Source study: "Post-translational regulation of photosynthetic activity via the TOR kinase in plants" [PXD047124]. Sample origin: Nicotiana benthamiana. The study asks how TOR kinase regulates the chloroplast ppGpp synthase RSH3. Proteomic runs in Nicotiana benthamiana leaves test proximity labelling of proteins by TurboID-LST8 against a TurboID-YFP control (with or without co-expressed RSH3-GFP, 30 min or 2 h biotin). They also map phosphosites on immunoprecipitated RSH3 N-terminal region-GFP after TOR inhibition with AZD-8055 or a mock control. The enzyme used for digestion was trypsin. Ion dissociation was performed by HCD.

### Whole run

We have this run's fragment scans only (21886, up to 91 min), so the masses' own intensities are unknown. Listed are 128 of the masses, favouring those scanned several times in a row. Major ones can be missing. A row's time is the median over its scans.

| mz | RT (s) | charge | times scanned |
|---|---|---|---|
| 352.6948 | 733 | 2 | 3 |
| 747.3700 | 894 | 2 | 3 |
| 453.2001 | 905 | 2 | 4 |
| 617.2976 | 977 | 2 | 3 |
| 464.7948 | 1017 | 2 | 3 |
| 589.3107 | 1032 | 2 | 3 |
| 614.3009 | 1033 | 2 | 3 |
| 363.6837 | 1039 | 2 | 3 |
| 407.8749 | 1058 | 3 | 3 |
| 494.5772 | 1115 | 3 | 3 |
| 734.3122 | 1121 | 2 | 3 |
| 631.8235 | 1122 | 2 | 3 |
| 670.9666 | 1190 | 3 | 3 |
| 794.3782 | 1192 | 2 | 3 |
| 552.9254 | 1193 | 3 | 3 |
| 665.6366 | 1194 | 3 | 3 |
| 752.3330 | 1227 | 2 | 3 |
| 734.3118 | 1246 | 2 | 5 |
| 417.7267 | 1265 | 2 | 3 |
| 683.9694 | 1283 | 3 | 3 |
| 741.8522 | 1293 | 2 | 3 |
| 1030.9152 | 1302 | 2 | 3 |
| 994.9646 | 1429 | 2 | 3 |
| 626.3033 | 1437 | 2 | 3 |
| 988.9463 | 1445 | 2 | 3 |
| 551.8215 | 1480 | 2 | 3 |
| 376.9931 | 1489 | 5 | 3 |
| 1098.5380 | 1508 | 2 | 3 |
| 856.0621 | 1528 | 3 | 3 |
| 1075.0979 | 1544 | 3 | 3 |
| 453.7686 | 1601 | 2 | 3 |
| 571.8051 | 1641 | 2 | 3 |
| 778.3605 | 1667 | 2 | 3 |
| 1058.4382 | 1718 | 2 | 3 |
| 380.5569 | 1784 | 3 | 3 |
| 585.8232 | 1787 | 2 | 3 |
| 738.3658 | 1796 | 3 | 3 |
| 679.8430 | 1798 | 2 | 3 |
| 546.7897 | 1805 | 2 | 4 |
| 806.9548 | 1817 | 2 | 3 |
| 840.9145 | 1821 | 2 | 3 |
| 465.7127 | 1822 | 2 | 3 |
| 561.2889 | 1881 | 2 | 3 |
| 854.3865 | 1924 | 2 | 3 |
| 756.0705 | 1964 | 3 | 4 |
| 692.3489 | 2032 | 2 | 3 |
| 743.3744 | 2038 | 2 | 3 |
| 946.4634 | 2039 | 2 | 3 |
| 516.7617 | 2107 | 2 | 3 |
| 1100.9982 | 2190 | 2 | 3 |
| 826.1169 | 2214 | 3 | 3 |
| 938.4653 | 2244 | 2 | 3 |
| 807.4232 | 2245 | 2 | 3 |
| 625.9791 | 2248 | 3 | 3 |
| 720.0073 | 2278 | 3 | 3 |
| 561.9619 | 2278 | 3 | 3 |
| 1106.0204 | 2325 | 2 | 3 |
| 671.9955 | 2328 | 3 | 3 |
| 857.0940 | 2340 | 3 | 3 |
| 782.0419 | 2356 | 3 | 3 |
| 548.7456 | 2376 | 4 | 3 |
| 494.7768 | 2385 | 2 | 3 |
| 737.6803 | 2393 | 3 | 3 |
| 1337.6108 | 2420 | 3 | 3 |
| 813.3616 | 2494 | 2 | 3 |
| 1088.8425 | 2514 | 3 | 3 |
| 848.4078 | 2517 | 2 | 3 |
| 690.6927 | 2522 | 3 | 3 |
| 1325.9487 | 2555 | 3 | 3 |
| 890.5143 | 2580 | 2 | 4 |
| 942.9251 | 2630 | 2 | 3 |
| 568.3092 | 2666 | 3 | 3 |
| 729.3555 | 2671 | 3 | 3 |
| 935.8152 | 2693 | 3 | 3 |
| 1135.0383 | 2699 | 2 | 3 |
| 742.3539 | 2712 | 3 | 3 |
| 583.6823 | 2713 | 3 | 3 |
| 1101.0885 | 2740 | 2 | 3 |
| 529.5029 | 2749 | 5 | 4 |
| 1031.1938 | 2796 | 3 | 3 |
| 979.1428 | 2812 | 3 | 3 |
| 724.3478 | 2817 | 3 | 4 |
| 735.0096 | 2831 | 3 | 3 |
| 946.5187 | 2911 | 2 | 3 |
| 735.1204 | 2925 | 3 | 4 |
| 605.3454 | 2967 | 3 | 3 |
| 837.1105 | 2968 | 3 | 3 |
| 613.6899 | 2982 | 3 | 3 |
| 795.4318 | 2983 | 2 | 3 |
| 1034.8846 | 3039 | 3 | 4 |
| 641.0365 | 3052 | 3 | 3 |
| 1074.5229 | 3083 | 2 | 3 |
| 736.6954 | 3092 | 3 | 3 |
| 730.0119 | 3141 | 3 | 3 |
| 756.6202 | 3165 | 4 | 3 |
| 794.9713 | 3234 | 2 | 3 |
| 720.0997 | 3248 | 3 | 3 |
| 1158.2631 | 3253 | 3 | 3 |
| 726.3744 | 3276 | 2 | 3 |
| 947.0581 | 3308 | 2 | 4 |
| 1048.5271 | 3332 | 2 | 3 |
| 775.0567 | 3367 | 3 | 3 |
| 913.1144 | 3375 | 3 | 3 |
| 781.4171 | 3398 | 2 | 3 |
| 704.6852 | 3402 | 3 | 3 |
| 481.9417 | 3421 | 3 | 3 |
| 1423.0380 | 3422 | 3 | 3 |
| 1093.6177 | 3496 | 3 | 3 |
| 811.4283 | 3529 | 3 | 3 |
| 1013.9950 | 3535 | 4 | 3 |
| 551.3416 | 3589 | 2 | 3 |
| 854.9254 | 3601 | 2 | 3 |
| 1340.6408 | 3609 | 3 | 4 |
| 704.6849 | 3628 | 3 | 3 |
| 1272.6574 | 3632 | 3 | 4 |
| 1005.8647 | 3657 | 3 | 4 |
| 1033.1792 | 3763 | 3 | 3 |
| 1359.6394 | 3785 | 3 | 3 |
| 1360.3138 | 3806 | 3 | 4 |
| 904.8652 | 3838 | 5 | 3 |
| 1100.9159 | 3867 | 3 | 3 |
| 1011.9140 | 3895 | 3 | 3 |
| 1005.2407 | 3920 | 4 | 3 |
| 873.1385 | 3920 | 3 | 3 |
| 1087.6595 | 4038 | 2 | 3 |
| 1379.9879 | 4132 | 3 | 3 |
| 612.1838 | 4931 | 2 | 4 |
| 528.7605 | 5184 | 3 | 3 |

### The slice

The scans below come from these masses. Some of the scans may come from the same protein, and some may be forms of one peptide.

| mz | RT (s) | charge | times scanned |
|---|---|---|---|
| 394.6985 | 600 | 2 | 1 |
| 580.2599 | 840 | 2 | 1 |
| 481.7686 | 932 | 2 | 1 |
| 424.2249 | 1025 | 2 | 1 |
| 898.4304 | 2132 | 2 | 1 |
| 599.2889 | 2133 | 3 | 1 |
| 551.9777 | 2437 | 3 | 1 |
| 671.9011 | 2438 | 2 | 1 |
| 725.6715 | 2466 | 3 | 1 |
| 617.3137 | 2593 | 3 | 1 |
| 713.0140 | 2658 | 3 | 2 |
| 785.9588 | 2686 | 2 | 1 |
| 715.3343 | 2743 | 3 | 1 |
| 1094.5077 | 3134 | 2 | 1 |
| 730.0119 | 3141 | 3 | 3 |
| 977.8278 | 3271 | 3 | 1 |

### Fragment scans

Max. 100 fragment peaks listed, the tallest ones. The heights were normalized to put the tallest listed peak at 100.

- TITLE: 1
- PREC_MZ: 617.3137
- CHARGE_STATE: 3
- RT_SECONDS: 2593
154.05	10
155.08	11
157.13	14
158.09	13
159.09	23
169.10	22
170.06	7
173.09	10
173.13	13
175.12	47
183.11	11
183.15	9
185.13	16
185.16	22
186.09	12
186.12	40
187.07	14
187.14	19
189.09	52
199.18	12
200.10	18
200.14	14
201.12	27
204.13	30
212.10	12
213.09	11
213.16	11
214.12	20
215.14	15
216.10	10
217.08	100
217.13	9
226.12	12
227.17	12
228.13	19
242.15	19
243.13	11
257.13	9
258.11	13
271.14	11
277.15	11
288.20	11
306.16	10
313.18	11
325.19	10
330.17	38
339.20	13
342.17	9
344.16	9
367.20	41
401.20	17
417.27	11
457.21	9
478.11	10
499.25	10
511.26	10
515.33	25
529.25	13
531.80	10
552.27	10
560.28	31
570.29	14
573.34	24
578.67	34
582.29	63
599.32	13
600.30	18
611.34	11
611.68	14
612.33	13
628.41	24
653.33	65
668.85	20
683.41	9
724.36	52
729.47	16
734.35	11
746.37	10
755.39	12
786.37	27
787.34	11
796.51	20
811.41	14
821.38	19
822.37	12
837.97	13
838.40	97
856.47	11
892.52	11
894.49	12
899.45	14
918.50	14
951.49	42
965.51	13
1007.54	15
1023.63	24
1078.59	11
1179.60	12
ID: SELAGAAADLLNAASQYGK (high)
Labelled peaks: 204.13 -> y2, 367.20 -> y3, 582.29 -> y5, 653.33 -> y6, 724.36 -> y7, 838.40 -> y8, 951.49 -> y9, 1179.60 -> y11, 217.08 -> b2, 330.17 -> b3, 401.20 -> b4, 600.30 -> b7, 786.37 -> b9, 899.45 -> b10, 186.12 -> y2-H2O, 821.38 -> y8-NH3, 511.26 -> b6-H2O, 189.09 -> a2, 200.10 -> int AGA, 214.12 -> int AAA, 242.15 -> int LAG, 258.11 -> int AAD, 271.14 -> int AGAA, 344.16 -> int NAAS

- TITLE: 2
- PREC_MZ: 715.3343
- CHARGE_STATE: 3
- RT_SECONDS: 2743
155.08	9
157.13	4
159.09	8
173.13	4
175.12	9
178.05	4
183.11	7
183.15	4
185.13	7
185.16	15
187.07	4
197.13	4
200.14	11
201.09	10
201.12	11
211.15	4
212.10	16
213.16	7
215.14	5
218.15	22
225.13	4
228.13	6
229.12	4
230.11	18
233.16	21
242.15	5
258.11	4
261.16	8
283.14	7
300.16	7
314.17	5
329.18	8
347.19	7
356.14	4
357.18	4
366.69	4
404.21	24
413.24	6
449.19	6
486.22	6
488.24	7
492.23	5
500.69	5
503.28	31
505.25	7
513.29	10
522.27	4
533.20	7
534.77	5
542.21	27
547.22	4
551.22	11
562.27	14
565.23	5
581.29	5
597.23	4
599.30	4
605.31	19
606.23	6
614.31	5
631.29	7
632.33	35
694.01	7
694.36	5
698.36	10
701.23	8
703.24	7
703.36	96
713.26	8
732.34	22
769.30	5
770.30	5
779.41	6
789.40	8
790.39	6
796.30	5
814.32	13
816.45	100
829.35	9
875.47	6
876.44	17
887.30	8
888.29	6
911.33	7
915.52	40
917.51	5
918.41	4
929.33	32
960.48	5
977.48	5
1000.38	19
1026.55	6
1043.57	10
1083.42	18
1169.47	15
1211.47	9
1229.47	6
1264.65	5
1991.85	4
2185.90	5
ID: LPM[Oxidation]FGC[Trioxidation]TDATQVLAEVGEAK (fairly high)
Labelled peaks: 218.15 -> y2, 347.19 -> y3, 404.21 -> y4, 503.28 -> y5, 632.33 -> y6, 703.36 -> y7, 816.45 -> y8, 915.52 -> y9, 1043.57 -> y10, 211.15 -> b2, 505.25 -> b4, 562.27 -> b5, 713.26 -> b6, 814.32 -> b7, 929.33 -> b8, 1000.38 -> b9, 1229.47 -> b11, 200.14 -> y2-H2O, 201.12 -> y2-NH3, 329.18 -> y3-H2O, 614.31 -> y6-H2O, 1026.55 -> y10-NH3, 513.29 -> y10-H2O 2+, 796.30 -> b7-H2O, 911.33 -> b8-H2O, 1083.42 -> b10-H2O, 1211.47 -> b11-H2O, 183.15 -> a2, 157.13 -> int LA-CO, 185.13 -> int LA, 185.16 -> int VL-CO, 187.07 -> int DA, 201.09 -> int AE, 212.10 -> int TQ-H2O, 213.16 -> int VL, 228.13 -> int QV, 229.12 -> int EV, 230.11 -> int TQ, 258.11 -> int GEA, 300.16 -> int AEV, 314.17 -> int LAE, 357.18 -> int AEVG, 413.24 -> int VLAE, 449.19 -> int PM[Oxidation]FG, 701.23 -> int PM[Oxidation]FGC[Trioxidation]T

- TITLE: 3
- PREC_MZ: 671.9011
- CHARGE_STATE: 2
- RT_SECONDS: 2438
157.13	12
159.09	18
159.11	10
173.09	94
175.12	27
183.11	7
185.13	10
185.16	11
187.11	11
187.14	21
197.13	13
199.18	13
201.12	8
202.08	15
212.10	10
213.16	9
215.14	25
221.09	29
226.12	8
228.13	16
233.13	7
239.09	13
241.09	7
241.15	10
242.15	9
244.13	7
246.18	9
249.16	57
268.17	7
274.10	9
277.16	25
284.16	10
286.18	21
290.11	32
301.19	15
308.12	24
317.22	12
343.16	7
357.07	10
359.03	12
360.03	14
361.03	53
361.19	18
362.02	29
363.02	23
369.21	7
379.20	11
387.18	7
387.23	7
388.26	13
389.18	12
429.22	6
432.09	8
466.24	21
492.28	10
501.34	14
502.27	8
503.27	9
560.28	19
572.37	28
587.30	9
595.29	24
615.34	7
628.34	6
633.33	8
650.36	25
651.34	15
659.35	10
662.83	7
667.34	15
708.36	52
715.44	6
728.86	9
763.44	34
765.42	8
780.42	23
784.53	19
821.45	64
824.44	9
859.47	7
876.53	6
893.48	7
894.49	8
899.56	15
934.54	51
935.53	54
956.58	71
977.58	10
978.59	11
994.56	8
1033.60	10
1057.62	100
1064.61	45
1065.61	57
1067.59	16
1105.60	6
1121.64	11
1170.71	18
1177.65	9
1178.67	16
ID: TALTGDIVALAGLK (high)
Labelled peaks: 317.22 -> y3, 388.26 -> y4, 501.34 -> y5, 572.37 -> y6, 784.53 -> y8, 899.56 -> y9, 956.58 -> y10, 1057.62 -> y11, 1170.71 -> y12, 173.09 -> b2, 286.18 -> b3, 387.23 -> b4, 268.17 -> b3-H2O, 369.21 -> b4-H2O, 1178.67 -> b13-H2O, 242.15 -> int LAG, 274.10 -> int TGD
Further peaks fit a co-eluting peptide: YLSTILFQSIR (2+, m/z 670.89): 175.12 -> y1, 277.16 -> b2, 650.36 -> y5, 763.44 -> y6, 876.53 -> y7, 977.58 -> y8, 1064.61 -> y9

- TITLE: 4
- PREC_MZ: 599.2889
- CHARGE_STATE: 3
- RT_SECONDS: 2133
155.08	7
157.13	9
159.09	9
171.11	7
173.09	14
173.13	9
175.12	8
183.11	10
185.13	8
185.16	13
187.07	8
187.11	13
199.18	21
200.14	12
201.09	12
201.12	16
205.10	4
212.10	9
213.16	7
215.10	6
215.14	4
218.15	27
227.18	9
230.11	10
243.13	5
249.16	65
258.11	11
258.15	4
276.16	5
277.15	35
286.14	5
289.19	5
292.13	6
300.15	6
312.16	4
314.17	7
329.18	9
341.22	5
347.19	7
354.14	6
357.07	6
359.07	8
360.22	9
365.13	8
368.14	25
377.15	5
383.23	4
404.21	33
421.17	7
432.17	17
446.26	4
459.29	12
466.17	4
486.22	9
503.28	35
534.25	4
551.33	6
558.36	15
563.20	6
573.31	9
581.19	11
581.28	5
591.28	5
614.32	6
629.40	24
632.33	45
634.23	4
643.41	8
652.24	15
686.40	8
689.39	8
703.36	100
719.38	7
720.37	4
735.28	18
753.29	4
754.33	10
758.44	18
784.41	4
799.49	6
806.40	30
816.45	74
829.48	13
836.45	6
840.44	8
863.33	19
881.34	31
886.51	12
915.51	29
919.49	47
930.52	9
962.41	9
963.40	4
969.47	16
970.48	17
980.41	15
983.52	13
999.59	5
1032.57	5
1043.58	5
Compared with scan 2, this peptide measures about 348.14 Da lighter. Recurring here: that scan's y3, y4, y5, y6, y7, y8, y9 and y10. Shifted by that mass: scan 2's b6 to 365.13 (b3 here), b7 to 466.17 (b4 here), b9 to 652.24 (b6 here), b11 to 881.34 (b8 here).
ID: FGC[Carbamidomethyl]TDATQVLAEVGEAK (high)
Labelled peaks: 218.15 -> y2, 347.19 -> y3, 404.21 -> y4, 503.28 -> y5, 632.33 -> y6, 703.36 -> y7, 816.45 -> y8, 915.51 -> y9, 1043.58 -> y10, 205.10 -> b2, 365.13 -> b3, 466.17 -> b4, 652.24 -> b6, 753.29 -> b7, 881.34 -> b8, 980.41 -> b9, 200.14 -> y2-H2O, 201.12 -> y2-NH3, 329.18 -> y3-H2O, 614.32 -> y6-H2O, 563.20 -> b5-H2O, 634.23 -> b6-H2O, 735.28 -> b7-H2O, 863.33 -> b8-H2O, 962.41 -> b9-H2O, 963.40 -> b9-NH3, 155.08 -> int AT-H2O, 157.13 -> int LA-CO, 173.09 -> int AT, 185.13 -> int LA, 185.16 -> int VL-CO, 187.07 -> int DA, 201.09 -> int AE, 212.10 -> int TQ-H2O, 213.16 -> int VL, 230.11 -> int TQ, 258.11 -> int GEA, 286.14 -> int EVG, 300.15 -> int AEV, 314.17 -> int LAE, 341.22 -> int QVL

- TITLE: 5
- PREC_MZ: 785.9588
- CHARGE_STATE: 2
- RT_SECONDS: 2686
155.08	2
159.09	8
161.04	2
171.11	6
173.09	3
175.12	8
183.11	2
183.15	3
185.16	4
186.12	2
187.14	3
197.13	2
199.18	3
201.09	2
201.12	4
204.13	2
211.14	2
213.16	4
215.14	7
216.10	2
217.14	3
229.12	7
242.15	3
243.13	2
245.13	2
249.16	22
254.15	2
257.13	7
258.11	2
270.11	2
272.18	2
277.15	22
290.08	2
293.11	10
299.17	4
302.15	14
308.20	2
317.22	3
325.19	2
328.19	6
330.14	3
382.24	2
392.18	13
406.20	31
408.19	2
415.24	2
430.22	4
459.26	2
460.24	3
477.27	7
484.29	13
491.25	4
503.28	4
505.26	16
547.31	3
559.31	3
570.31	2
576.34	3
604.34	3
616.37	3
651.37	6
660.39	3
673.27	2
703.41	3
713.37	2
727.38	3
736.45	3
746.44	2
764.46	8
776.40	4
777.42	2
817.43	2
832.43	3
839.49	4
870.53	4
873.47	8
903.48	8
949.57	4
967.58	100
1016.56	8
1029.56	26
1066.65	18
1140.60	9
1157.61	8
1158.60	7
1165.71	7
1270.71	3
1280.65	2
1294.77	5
ID: LYEVVPPILTELGK (high)
Labelled peaks: 204.13 -> y2, 317.22 -> y3, 547.31 -> y5, 660.39 -> y6, 870.53 -> y8, 967.58 -> y9, 484.29 -> y9 2+, 1066.65 -> y10, 1165.71 -> y11, 1294.77 -> y12, 277.15 -> b2, 406.20 -> b3, 505.26 -> b4, 604.34 -> b5, 949.57 -> y9-H2O, 249.16 -> a2, 477.27 -> a4, 576.34 -> a5, 183.15 -> int PI-CO, 187.14 -> int LT-CO, 197.13 -> int VP, 201.12 -> int EV-CO, 211.14 -> int PI, 215.14 -> int LT, 229.12 -> int EV, 243.13 -> int EL, 293.11 -> int YE, 308.20 -> int PPI, 328.19 -> int EVV, 392.18 -> int YEV, 491.25 -> int YEVV, 651.37 -> int PPILTE
Further peaks fit a co-eluting peptide: GLMLQGVEQLADAVK (2+, m/z 786.43): 171.11 -> b2, 302.15 -> b3, 415.24 -> b4, 503.28 -> y5, 616.37 -> y6, 873.47 -> y8, 1029.56 -> y10, 1157.61 -> y11, 1270.71 -> y12

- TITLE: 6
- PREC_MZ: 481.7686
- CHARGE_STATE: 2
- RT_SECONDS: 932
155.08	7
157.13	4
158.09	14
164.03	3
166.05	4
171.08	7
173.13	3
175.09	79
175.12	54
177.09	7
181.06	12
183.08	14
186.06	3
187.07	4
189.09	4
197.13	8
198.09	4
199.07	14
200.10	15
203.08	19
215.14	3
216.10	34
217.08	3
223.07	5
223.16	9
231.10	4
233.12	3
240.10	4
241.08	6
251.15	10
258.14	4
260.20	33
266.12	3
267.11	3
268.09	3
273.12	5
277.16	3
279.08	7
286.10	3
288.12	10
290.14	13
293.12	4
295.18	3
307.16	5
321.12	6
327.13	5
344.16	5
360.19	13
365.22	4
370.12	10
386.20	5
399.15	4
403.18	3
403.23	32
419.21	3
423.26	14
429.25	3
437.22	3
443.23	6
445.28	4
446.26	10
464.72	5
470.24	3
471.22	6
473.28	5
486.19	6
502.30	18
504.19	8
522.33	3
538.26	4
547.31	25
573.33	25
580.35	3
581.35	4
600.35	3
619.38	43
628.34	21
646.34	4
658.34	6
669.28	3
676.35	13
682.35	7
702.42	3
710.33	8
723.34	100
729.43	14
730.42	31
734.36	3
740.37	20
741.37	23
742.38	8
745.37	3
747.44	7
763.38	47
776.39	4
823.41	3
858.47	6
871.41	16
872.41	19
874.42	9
ID: SQQPVYLK (high)
Labelled peaks: 260.20 -> y2, 423.26 -> y3, 522.33 -> y4, 619.38 -> y5, 747.44 -> y6, 216.10 -> b2, 344.16 -> b3, 730.42 -> y6-NH3, 858.47 -> y7-NH3, 198.09 -> b2-H2O, 199.07 -> b2-NH3, 327.13 -> b3-NH3

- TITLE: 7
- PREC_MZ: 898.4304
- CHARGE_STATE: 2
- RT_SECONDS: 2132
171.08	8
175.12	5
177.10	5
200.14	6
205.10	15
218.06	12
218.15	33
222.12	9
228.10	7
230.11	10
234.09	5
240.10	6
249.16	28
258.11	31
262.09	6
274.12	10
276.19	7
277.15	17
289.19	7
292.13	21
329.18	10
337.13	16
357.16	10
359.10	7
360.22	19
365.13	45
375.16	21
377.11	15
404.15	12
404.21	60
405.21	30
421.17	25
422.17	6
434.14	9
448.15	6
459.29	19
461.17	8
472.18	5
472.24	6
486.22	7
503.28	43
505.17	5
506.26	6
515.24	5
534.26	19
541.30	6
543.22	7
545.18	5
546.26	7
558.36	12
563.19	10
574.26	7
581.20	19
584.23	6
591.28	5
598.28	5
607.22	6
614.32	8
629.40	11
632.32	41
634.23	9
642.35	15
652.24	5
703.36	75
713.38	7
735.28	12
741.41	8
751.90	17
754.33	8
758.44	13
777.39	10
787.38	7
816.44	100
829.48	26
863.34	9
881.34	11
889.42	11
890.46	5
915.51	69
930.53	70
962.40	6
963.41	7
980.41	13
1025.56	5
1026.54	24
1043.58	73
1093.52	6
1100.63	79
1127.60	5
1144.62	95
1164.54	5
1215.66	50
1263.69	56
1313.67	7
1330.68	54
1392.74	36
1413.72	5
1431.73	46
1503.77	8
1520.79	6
Same neutral mass as scan 4, at another charge and at about the same time. Recurring here: scan 4's y2, y4, y5, y6, y7, y8, y9 and y10.
ID: FGC[Carbamidomethyl]TDATQVLAEVGEAK (high)
Labelled peaks: 218.15 -> y2, 404.21 -> y4, 503.28 -> y5, 632.32 -> y6, 703.36 -> y7, 816.44 -> y8, 915.51 -> y9, 1043.58 -> y10, 1144.62 -> y11, 1215.66 -> y12, 1330.68 -> y13, 1431.73 -> y14, 205.10 -> b2, 365.13 -> b3, 581.20 -> b5, 652.24 -> b6, 881.34 -> b8, 980.41 -> b9, 1164.54 -> b11, 200.14 -> y2-H2O, 329.18 -> y3-H2O, 614.32 -> y6-H2O, 1025.56 -> y10-H2O, 1026.54 -> y10-NH3, 1127.60 -> y11-NH3, 1313.67 -> y13-NH3, 1413.72 -> y14-H2O, 787.38 -> y15-H2O 2+, 563.19 -> b5-H2O, 634.23 -> b6-H2O, 735.28 -> b7-H2O, 863.34 -> b8-H2O, 962.40 -> b9-H2O, 177.10 -> a2, 337.13 -> a3, 889.42 -> precursor-H2O 2+, 218.06 -> int GC[Carbamidomethyl], 230.11 -> int TQ, 234.09 -> int C[Carbamidomethyl]T-CO, 240.10 -> int GEA-H2O, 258.11 -> int GEA, 262.09 -> int C[Carbamidomethyl]T, 359.10 -> int C[Carbamidomethyl]TD-H2O, 377.11 -> int C[Carbamidomethyl]TD, 434.14 -> int GC[Carbamidomethyl]TD

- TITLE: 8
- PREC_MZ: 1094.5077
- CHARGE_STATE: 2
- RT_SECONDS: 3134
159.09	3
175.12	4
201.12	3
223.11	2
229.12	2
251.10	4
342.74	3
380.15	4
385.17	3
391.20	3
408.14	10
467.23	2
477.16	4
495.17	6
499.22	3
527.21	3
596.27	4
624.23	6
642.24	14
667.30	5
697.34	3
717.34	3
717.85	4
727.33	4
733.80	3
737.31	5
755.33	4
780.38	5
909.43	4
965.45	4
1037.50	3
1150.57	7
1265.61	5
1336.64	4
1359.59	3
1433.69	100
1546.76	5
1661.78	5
ID: FSYEDIPADLQELAEEYR (high)
Labelled peaks: 175.12 -> y1, 467.23 -> y3, 596.27 -> y4, 667.30 -> y5, 780.38 -> y6, 909.43 -> y7, 1037.50 -> y8, 1150.57 -> y9, 1265.61 -> y10, 1336.64 -> y11, 1433.69 -> y12, 717.34 -> y12 2+, 1546.76 -> y13, 1661.78 -> y14, 527.21 -> b4, 642.24 -> b5, 755.33 -> b6, 380.15 -> b3-H2O, 624.23 -> b5-H2O, 737.31 -> b6-H2O, 499.22 -> a4, 727.33 -> a6, 201.12 -> int DI-CO, 223.11 -> int SY-CO, 229.12 -> int DI, 251.10 -> int SY, 408.14 -> int YED, 495.17 -> int SYED

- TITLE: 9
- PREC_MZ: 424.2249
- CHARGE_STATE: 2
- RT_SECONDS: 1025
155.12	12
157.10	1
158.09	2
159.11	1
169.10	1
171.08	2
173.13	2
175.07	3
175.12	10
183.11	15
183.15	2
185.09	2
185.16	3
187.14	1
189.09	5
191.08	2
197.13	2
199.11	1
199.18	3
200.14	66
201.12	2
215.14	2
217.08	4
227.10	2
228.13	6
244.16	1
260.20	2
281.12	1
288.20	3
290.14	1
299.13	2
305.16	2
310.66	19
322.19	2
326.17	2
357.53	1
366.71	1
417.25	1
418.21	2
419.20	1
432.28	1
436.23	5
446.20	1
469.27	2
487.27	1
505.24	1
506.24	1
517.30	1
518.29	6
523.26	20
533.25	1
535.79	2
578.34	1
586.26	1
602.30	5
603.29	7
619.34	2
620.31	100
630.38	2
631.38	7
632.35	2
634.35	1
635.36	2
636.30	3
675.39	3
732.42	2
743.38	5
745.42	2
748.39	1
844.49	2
ID: NLPSNFR (high)
Labelled peaks: 175.12 -> y1, 322.19 -> y2, 436.23 -> y3, 523.26 -> y4, 620.31 -> y5, 310.66 -> y5 2+, 228.13 -> b2, 158.09 -> y1-NH3, 305.16 -> y2-NH3, 419.20 -> y3-NH3, 602.30 -> y5-H2O, 603.29 -> y5-NH3, 200.14 -> a2, 157.10 -> int PS-CO, 185.09 -> int PS, 281.12 -> int PSN-H2O, 299.13 -> int PSN, 446.20 -> int PSNF

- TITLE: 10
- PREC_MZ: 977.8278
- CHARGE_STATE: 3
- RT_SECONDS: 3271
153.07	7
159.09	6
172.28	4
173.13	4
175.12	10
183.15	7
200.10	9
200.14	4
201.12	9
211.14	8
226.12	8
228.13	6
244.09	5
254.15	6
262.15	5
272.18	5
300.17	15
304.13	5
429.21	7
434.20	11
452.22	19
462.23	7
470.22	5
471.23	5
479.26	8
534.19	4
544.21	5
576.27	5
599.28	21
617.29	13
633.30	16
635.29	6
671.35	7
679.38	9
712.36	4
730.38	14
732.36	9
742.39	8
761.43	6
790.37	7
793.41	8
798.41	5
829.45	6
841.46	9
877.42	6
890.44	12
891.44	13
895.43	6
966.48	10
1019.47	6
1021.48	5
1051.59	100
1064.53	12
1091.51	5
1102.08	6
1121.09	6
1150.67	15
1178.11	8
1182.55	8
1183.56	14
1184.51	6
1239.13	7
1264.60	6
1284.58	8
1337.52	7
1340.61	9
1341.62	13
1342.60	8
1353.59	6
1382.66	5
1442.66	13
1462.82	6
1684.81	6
ID: LWEPTYEDSM[Oxidation]SLIAQVPLVAAYVYR isolated at M+1 (fairly high)
Labelled peaks: 175.12 -> y1, 671.35 -> y5, 742.39 -> y6, 841.46 -> y7, 1051.59 -> y9, 1150.67 -> y10, 1462.82 -> y13, 300.17 -> b2, 429.21 -> b3, 790.37 -> b6, 1337.52 -> b11-H2O, 272.18 -> a2, 159.09 -> imm. W

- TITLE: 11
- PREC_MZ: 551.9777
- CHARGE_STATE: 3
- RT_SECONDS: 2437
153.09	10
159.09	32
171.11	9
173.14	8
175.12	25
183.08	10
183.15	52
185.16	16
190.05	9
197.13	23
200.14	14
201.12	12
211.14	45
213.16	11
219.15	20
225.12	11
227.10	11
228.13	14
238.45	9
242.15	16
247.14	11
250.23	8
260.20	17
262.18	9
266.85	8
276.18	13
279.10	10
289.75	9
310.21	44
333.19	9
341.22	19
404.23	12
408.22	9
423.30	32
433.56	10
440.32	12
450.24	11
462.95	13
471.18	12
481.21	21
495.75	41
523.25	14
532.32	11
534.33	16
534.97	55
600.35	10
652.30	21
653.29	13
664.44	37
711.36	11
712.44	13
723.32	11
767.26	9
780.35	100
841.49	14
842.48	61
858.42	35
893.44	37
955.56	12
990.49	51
ID: PLVIQIPIGAEDNFK (high)
Labelled peaks: 408.22 -> y3, 523.25 -> y4, 652.30 -> y5, 723.32 -> y6, 780.35 -> y7, 893.44 -> y8, 990.49 -> y9, 495.75 -> y9 2+, 211.14 -> b2, 310.21 -> b3, 423.30 -> b4, 664.44 -> b6, 534.33 -> b5-NH3, 183.15 -> a2, 171.11 -> int IG, 185.16 -> int LV-CO, 213.16 -> int LV, 242.15 -> int IQ, 341.22 -> int VIQ

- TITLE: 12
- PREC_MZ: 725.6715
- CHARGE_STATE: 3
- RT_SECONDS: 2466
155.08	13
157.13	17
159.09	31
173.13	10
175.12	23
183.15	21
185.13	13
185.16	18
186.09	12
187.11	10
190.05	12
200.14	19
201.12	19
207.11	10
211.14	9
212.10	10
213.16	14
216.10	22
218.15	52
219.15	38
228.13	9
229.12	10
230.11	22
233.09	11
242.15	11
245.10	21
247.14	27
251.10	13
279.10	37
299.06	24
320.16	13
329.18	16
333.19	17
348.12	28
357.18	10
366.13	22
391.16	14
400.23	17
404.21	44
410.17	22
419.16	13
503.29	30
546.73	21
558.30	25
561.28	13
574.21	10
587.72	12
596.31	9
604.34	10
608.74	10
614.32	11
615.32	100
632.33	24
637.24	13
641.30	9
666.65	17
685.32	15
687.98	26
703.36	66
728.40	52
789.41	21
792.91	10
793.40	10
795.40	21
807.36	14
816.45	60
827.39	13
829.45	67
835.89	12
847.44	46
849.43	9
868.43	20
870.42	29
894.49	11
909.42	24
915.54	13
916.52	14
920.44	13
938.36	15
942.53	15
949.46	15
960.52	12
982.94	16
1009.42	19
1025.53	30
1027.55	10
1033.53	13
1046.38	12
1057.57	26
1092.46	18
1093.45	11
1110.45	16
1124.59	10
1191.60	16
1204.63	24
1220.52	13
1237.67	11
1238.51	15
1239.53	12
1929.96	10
ID: unassigned

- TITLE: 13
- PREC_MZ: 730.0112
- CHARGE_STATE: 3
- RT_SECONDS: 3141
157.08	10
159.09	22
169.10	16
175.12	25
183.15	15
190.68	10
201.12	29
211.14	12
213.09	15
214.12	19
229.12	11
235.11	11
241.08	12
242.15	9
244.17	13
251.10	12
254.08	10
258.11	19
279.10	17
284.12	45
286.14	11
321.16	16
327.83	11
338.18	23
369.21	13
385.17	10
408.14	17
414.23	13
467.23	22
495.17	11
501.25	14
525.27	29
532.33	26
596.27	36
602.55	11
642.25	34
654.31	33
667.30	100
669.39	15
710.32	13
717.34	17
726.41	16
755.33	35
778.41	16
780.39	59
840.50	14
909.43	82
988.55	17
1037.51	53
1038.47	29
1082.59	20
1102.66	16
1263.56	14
The same neutral mass as scan 8, in a different charge state and at about the same time. The peaks in common include that scan's y1, y3, y4, y5, y6, y7, y8 and y12 2+.
ID: FSYEDIPADLQELAEEYR (high)
Labelled peaks: 175.12 -> y1, 338.18 -> y2, 467.23 -> y3, 596.27 -> y4, 667.30 -> y5, 780.39 -> y6, 909.43 -> y7, 1037.51 -> y8, 717.34 -> y12 2+, 235.11 -> b2, 642.25 -> b5, 755.33 -> b6, 321.16 -> y2-NH3, 169.10 -> int PA, 183.15 -> int IP-CO, 201.12 -> int DI-CO, 211.14 -> int IP, 229.12 -> int DI, 242.15 -> int LQ, 251.10 -> int SY, 258.11 -> int QE, 284.12 -> int PAD, 408.14 -> int YED, 495.17 -> int SYED, 525.27 -> int PADLQ, 654.31 -> int PADLQE

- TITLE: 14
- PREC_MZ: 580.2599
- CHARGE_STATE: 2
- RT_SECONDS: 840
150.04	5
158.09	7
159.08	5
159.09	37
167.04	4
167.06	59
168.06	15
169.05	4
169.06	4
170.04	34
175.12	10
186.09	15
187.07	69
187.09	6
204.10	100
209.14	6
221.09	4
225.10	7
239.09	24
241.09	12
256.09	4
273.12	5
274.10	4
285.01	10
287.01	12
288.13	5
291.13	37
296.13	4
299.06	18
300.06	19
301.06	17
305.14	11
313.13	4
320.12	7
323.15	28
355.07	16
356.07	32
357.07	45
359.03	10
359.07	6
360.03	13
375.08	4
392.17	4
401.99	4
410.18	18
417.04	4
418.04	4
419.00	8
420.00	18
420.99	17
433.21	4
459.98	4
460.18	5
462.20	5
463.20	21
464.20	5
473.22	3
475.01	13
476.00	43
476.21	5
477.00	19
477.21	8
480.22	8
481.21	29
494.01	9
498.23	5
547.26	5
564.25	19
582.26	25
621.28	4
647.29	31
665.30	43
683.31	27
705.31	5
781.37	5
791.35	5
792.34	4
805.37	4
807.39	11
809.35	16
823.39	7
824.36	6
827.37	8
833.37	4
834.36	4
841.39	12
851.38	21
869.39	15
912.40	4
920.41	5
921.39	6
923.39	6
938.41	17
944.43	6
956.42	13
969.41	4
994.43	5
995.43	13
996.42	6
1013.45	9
ID: NAHSATTWSGQ (high)
Labelled peaks: 204.10 -> y2, 291.13 -> y3, 477.21 -> y4, 186.09 -> b2, 323.15 -> b3, 410.18 -> b4, 481.21 -> b5, 582.26 -> b6, 683.31 -> b7, 869.39 -> b8, 956.42 -> b9, 1013.45 -> b10, 187.07 -> y2-NH3, 273.12 -> y3-H2O, 274.10 -> y3-NH3, 460.18 -> y4-NH3, 169.06 -> b2-NH3, 305.14 -> b3-H2O, 392.17 -> b4-H2O, 463.20 -> b5-H2O, 564.25 -> b6-H2O, 665.30 -> b7-H2O, 851.38 -> b8-H2O, 938.41 -> b9-H2O, 995.43 -> b10-H2O, 996.42 -> b10-NH3, 158.09 -> a2, 841.39 -> a8, 159.08 -> int SA, 225.10 -> int HS, 288.13 -> int TW, 296.13 -> int AHS, 159.09 -> imm. W

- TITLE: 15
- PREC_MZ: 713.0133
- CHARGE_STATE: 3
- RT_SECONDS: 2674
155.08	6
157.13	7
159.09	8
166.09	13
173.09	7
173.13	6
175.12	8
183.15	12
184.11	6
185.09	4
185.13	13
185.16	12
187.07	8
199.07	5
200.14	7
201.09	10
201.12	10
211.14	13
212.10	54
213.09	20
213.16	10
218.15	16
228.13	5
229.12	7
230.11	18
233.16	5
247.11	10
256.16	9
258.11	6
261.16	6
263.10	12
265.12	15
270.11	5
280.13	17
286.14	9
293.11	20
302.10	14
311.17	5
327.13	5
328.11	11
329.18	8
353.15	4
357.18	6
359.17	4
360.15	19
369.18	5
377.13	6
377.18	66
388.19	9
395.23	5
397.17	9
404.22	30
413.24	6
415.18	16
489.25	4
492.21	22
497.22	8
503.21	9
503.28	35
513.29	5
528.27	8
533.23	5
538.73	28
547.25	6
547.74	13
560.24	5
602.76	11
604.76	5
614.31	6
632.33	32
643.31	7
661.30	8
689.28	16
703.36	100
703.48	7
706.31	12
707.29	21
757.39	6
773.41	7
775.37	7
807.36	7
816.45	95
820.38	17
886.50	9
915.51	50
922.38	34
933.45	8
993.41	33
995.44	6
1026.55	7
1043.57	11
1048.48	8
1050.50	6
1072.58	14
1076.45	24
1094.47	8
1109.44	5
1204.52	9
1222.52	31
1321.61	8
Relative to scan 7, this peptide measures about 341.17 Da heavier. Recurring here: that scan's y2, y4, y5, y6, y7, y8, y9 and y10. Shifted by that mass: that scan's b3 to 706.31 (b6 here), b5 to 922.38 (b8 here), b6 to 993.41 (b9 here), b8 to 1222.52 (b11 here).
ID: LPMFGC[Carbamidomethyl]TDATQVLAEVGEAK (high)
Labelled peaks: 218.15 -> y2, 404.22 -> y4, 503.28 -> y5, 632.33 -> y6, 703.36 -> y7, 816.45 -> y8, 915.51 -> y9, 1043.57 -> y10, 211.14 -> b2, 489.25 -> b4, 706.31 -> b6, 807.36 -> b7, 922.38 -> b8, 993.41 -> b9, 1094.47 -> b10, 1222.52 -> b11, 1321.61 -> b12, 200.14 -> y2-H2O, 201.12 -> y2-NH3, 329.18 -> y3-H2O, 614.31 -> y6-H2O, 1026.55 -> y10-NH3, 513.29 -> y10-H2O 2+, 528.27 -> b5-H2O, 1076.45 -> b10-H2O, 1204.52 -> b11-H2O, 183.15 -> a2, 155.08 -> int AT-H2O, 157.13 -> int LA-CO, 173.09 -> int AT, 185.13 -> int LA, 185.16 -> int VL-CO, 187.07 -> int DA, 201.09 -> int AE, 212.10 -> int TQ-H2O, 213.16 -> int VL, 228.13 -> int QV, 229.12 -> int EV, 230.11 -> int TQ, 258.11 -> int GEA, 286.14 -> int EVG, 357.18 -> int AEVG, 413.24 -> int VLAE, 415.18 -> int EVGE

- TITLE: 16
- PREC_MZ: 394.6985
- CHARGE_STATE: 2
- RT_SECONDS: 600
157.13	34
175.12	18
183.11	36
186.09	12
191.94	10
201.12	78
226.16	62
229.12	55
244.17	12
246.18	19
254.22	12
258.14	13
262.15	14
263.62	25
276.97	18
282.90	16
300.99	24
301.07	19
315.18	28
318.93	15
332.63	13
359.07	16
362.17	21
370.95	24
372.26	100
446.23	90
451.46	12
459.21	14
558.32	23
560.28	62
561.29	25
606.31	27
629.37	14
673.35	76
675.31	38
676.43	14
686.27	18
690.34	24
ID: LDNPSSR (high)
Labelled peaks: 175.12 -> y1, 262.15 -> y2, 446.23 -> y4, 560.28 -> y5, 675.31 -> y6, 229.12 -> b2, 201.12 -> a2

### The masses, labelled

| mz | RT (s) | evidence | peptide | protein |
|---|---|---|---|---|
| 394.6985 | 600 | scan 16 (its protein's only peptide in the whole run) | LDNPSSR | Uncharacterized protein LOC104239032 (A0A1U7XQH3) (rests on one peptide) |
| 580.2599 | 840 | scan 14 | NAHSATTWSGQ | Streptavidin (P22629) of Streptomyces avidinii, a contaminant |
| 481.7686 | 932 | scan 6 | SQQPVYLK | Glucose-6-phosphate isomerase (A0A1U7W9S1) |
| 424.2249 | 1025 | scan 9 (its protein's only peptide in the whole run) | NLPSNFR | Histone H1-like (A0A1U7WFP7) (rests on one peptide) |
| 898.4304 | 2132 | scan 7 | FGC[Carbamidomethyl]TDATQVLAEVGEAK | Ribulose bisphosphate carboxylase small subunit, chloroplastic (Q84QE5) |
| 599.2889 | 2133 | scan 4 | FGC[Carbamidomethyl]TDATQVLAEVGEAK | Ribulose bisphosphate carboxylase small subunit, chloroplastic (Q84QE5) |
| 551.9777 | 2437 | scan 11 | PLVIQIPIGAEDNFK | Elongation factor G, chloroplastic (A0A1U7XP58) |
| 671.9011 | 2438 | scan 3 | TALTGDIVALAGLK | Elongation factor G, chloroplastic (A0A1U7XP58) |
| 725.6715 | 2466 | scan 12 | unlabelled | - |
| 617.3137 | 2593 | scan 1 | SELAGAAADLLNAASQYGK | Uncharacterized protein LOC104249841 isoform X1 (A0A1U7YNH8) |
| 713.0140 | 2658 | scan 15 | LPMFGC[Carbamidomethyl]TDATQVLAEVGEAK | Ribulose bisphosphate carboxylase small subunit, chloroplastic (Q84QE5) |
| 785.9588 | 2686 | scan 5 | LYEVVPPILTELGK | Citrate synthase (A0A1U7XS13) |
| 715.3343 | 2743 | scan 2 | LPM[Oxidation]FGC[Trioxidation]TDATQVLAEVGEAK | Ribulose bisphosphate carboxylase small subunit, chloroplastic (Q84QE5) |
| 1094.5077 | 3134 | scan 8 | FSYEDIPADLQELAEEYR | Elongation factor G, chloroplastic (A0A1U7XP58) |
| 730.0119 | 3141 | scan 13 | FSYEDIPADLQELAEEYR | Elongation factor G, chloroplastic (A0A1U7XP58) |
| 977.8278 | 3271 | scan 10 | LWEPTYEDSM[Oxidation]SLIAQVPLVAAYVYR isolated at M+1 | Citrate synthase (A0A1U7XS13) |

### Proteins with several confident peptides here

- Scans 2, 4, 7 and 15: 2 peptides of Ribulose bisphosphate carboxylase small subunit, chloroplastic (LOC107771723, Q84QE5, Nicotiana tabacum). These scans cover residues 129-148 of its 180 residues.
- Scans 3, 8, 11 and 13: 3 peptides of Elongation factor G, chloroplastic (LOC104240659, A0A1U7XP58, Nicotiana sylvestris). These scans cover residues 246-260, 282-299 and 456-469 of its 784 residues.
- Scans 5 and 10: 2 peptides of Citrate synthase (LOC104240548, A0A1U7XS13, Nicotiana sylvestris). These scans cover residues 201-225 and 386-399 of its 470 residues.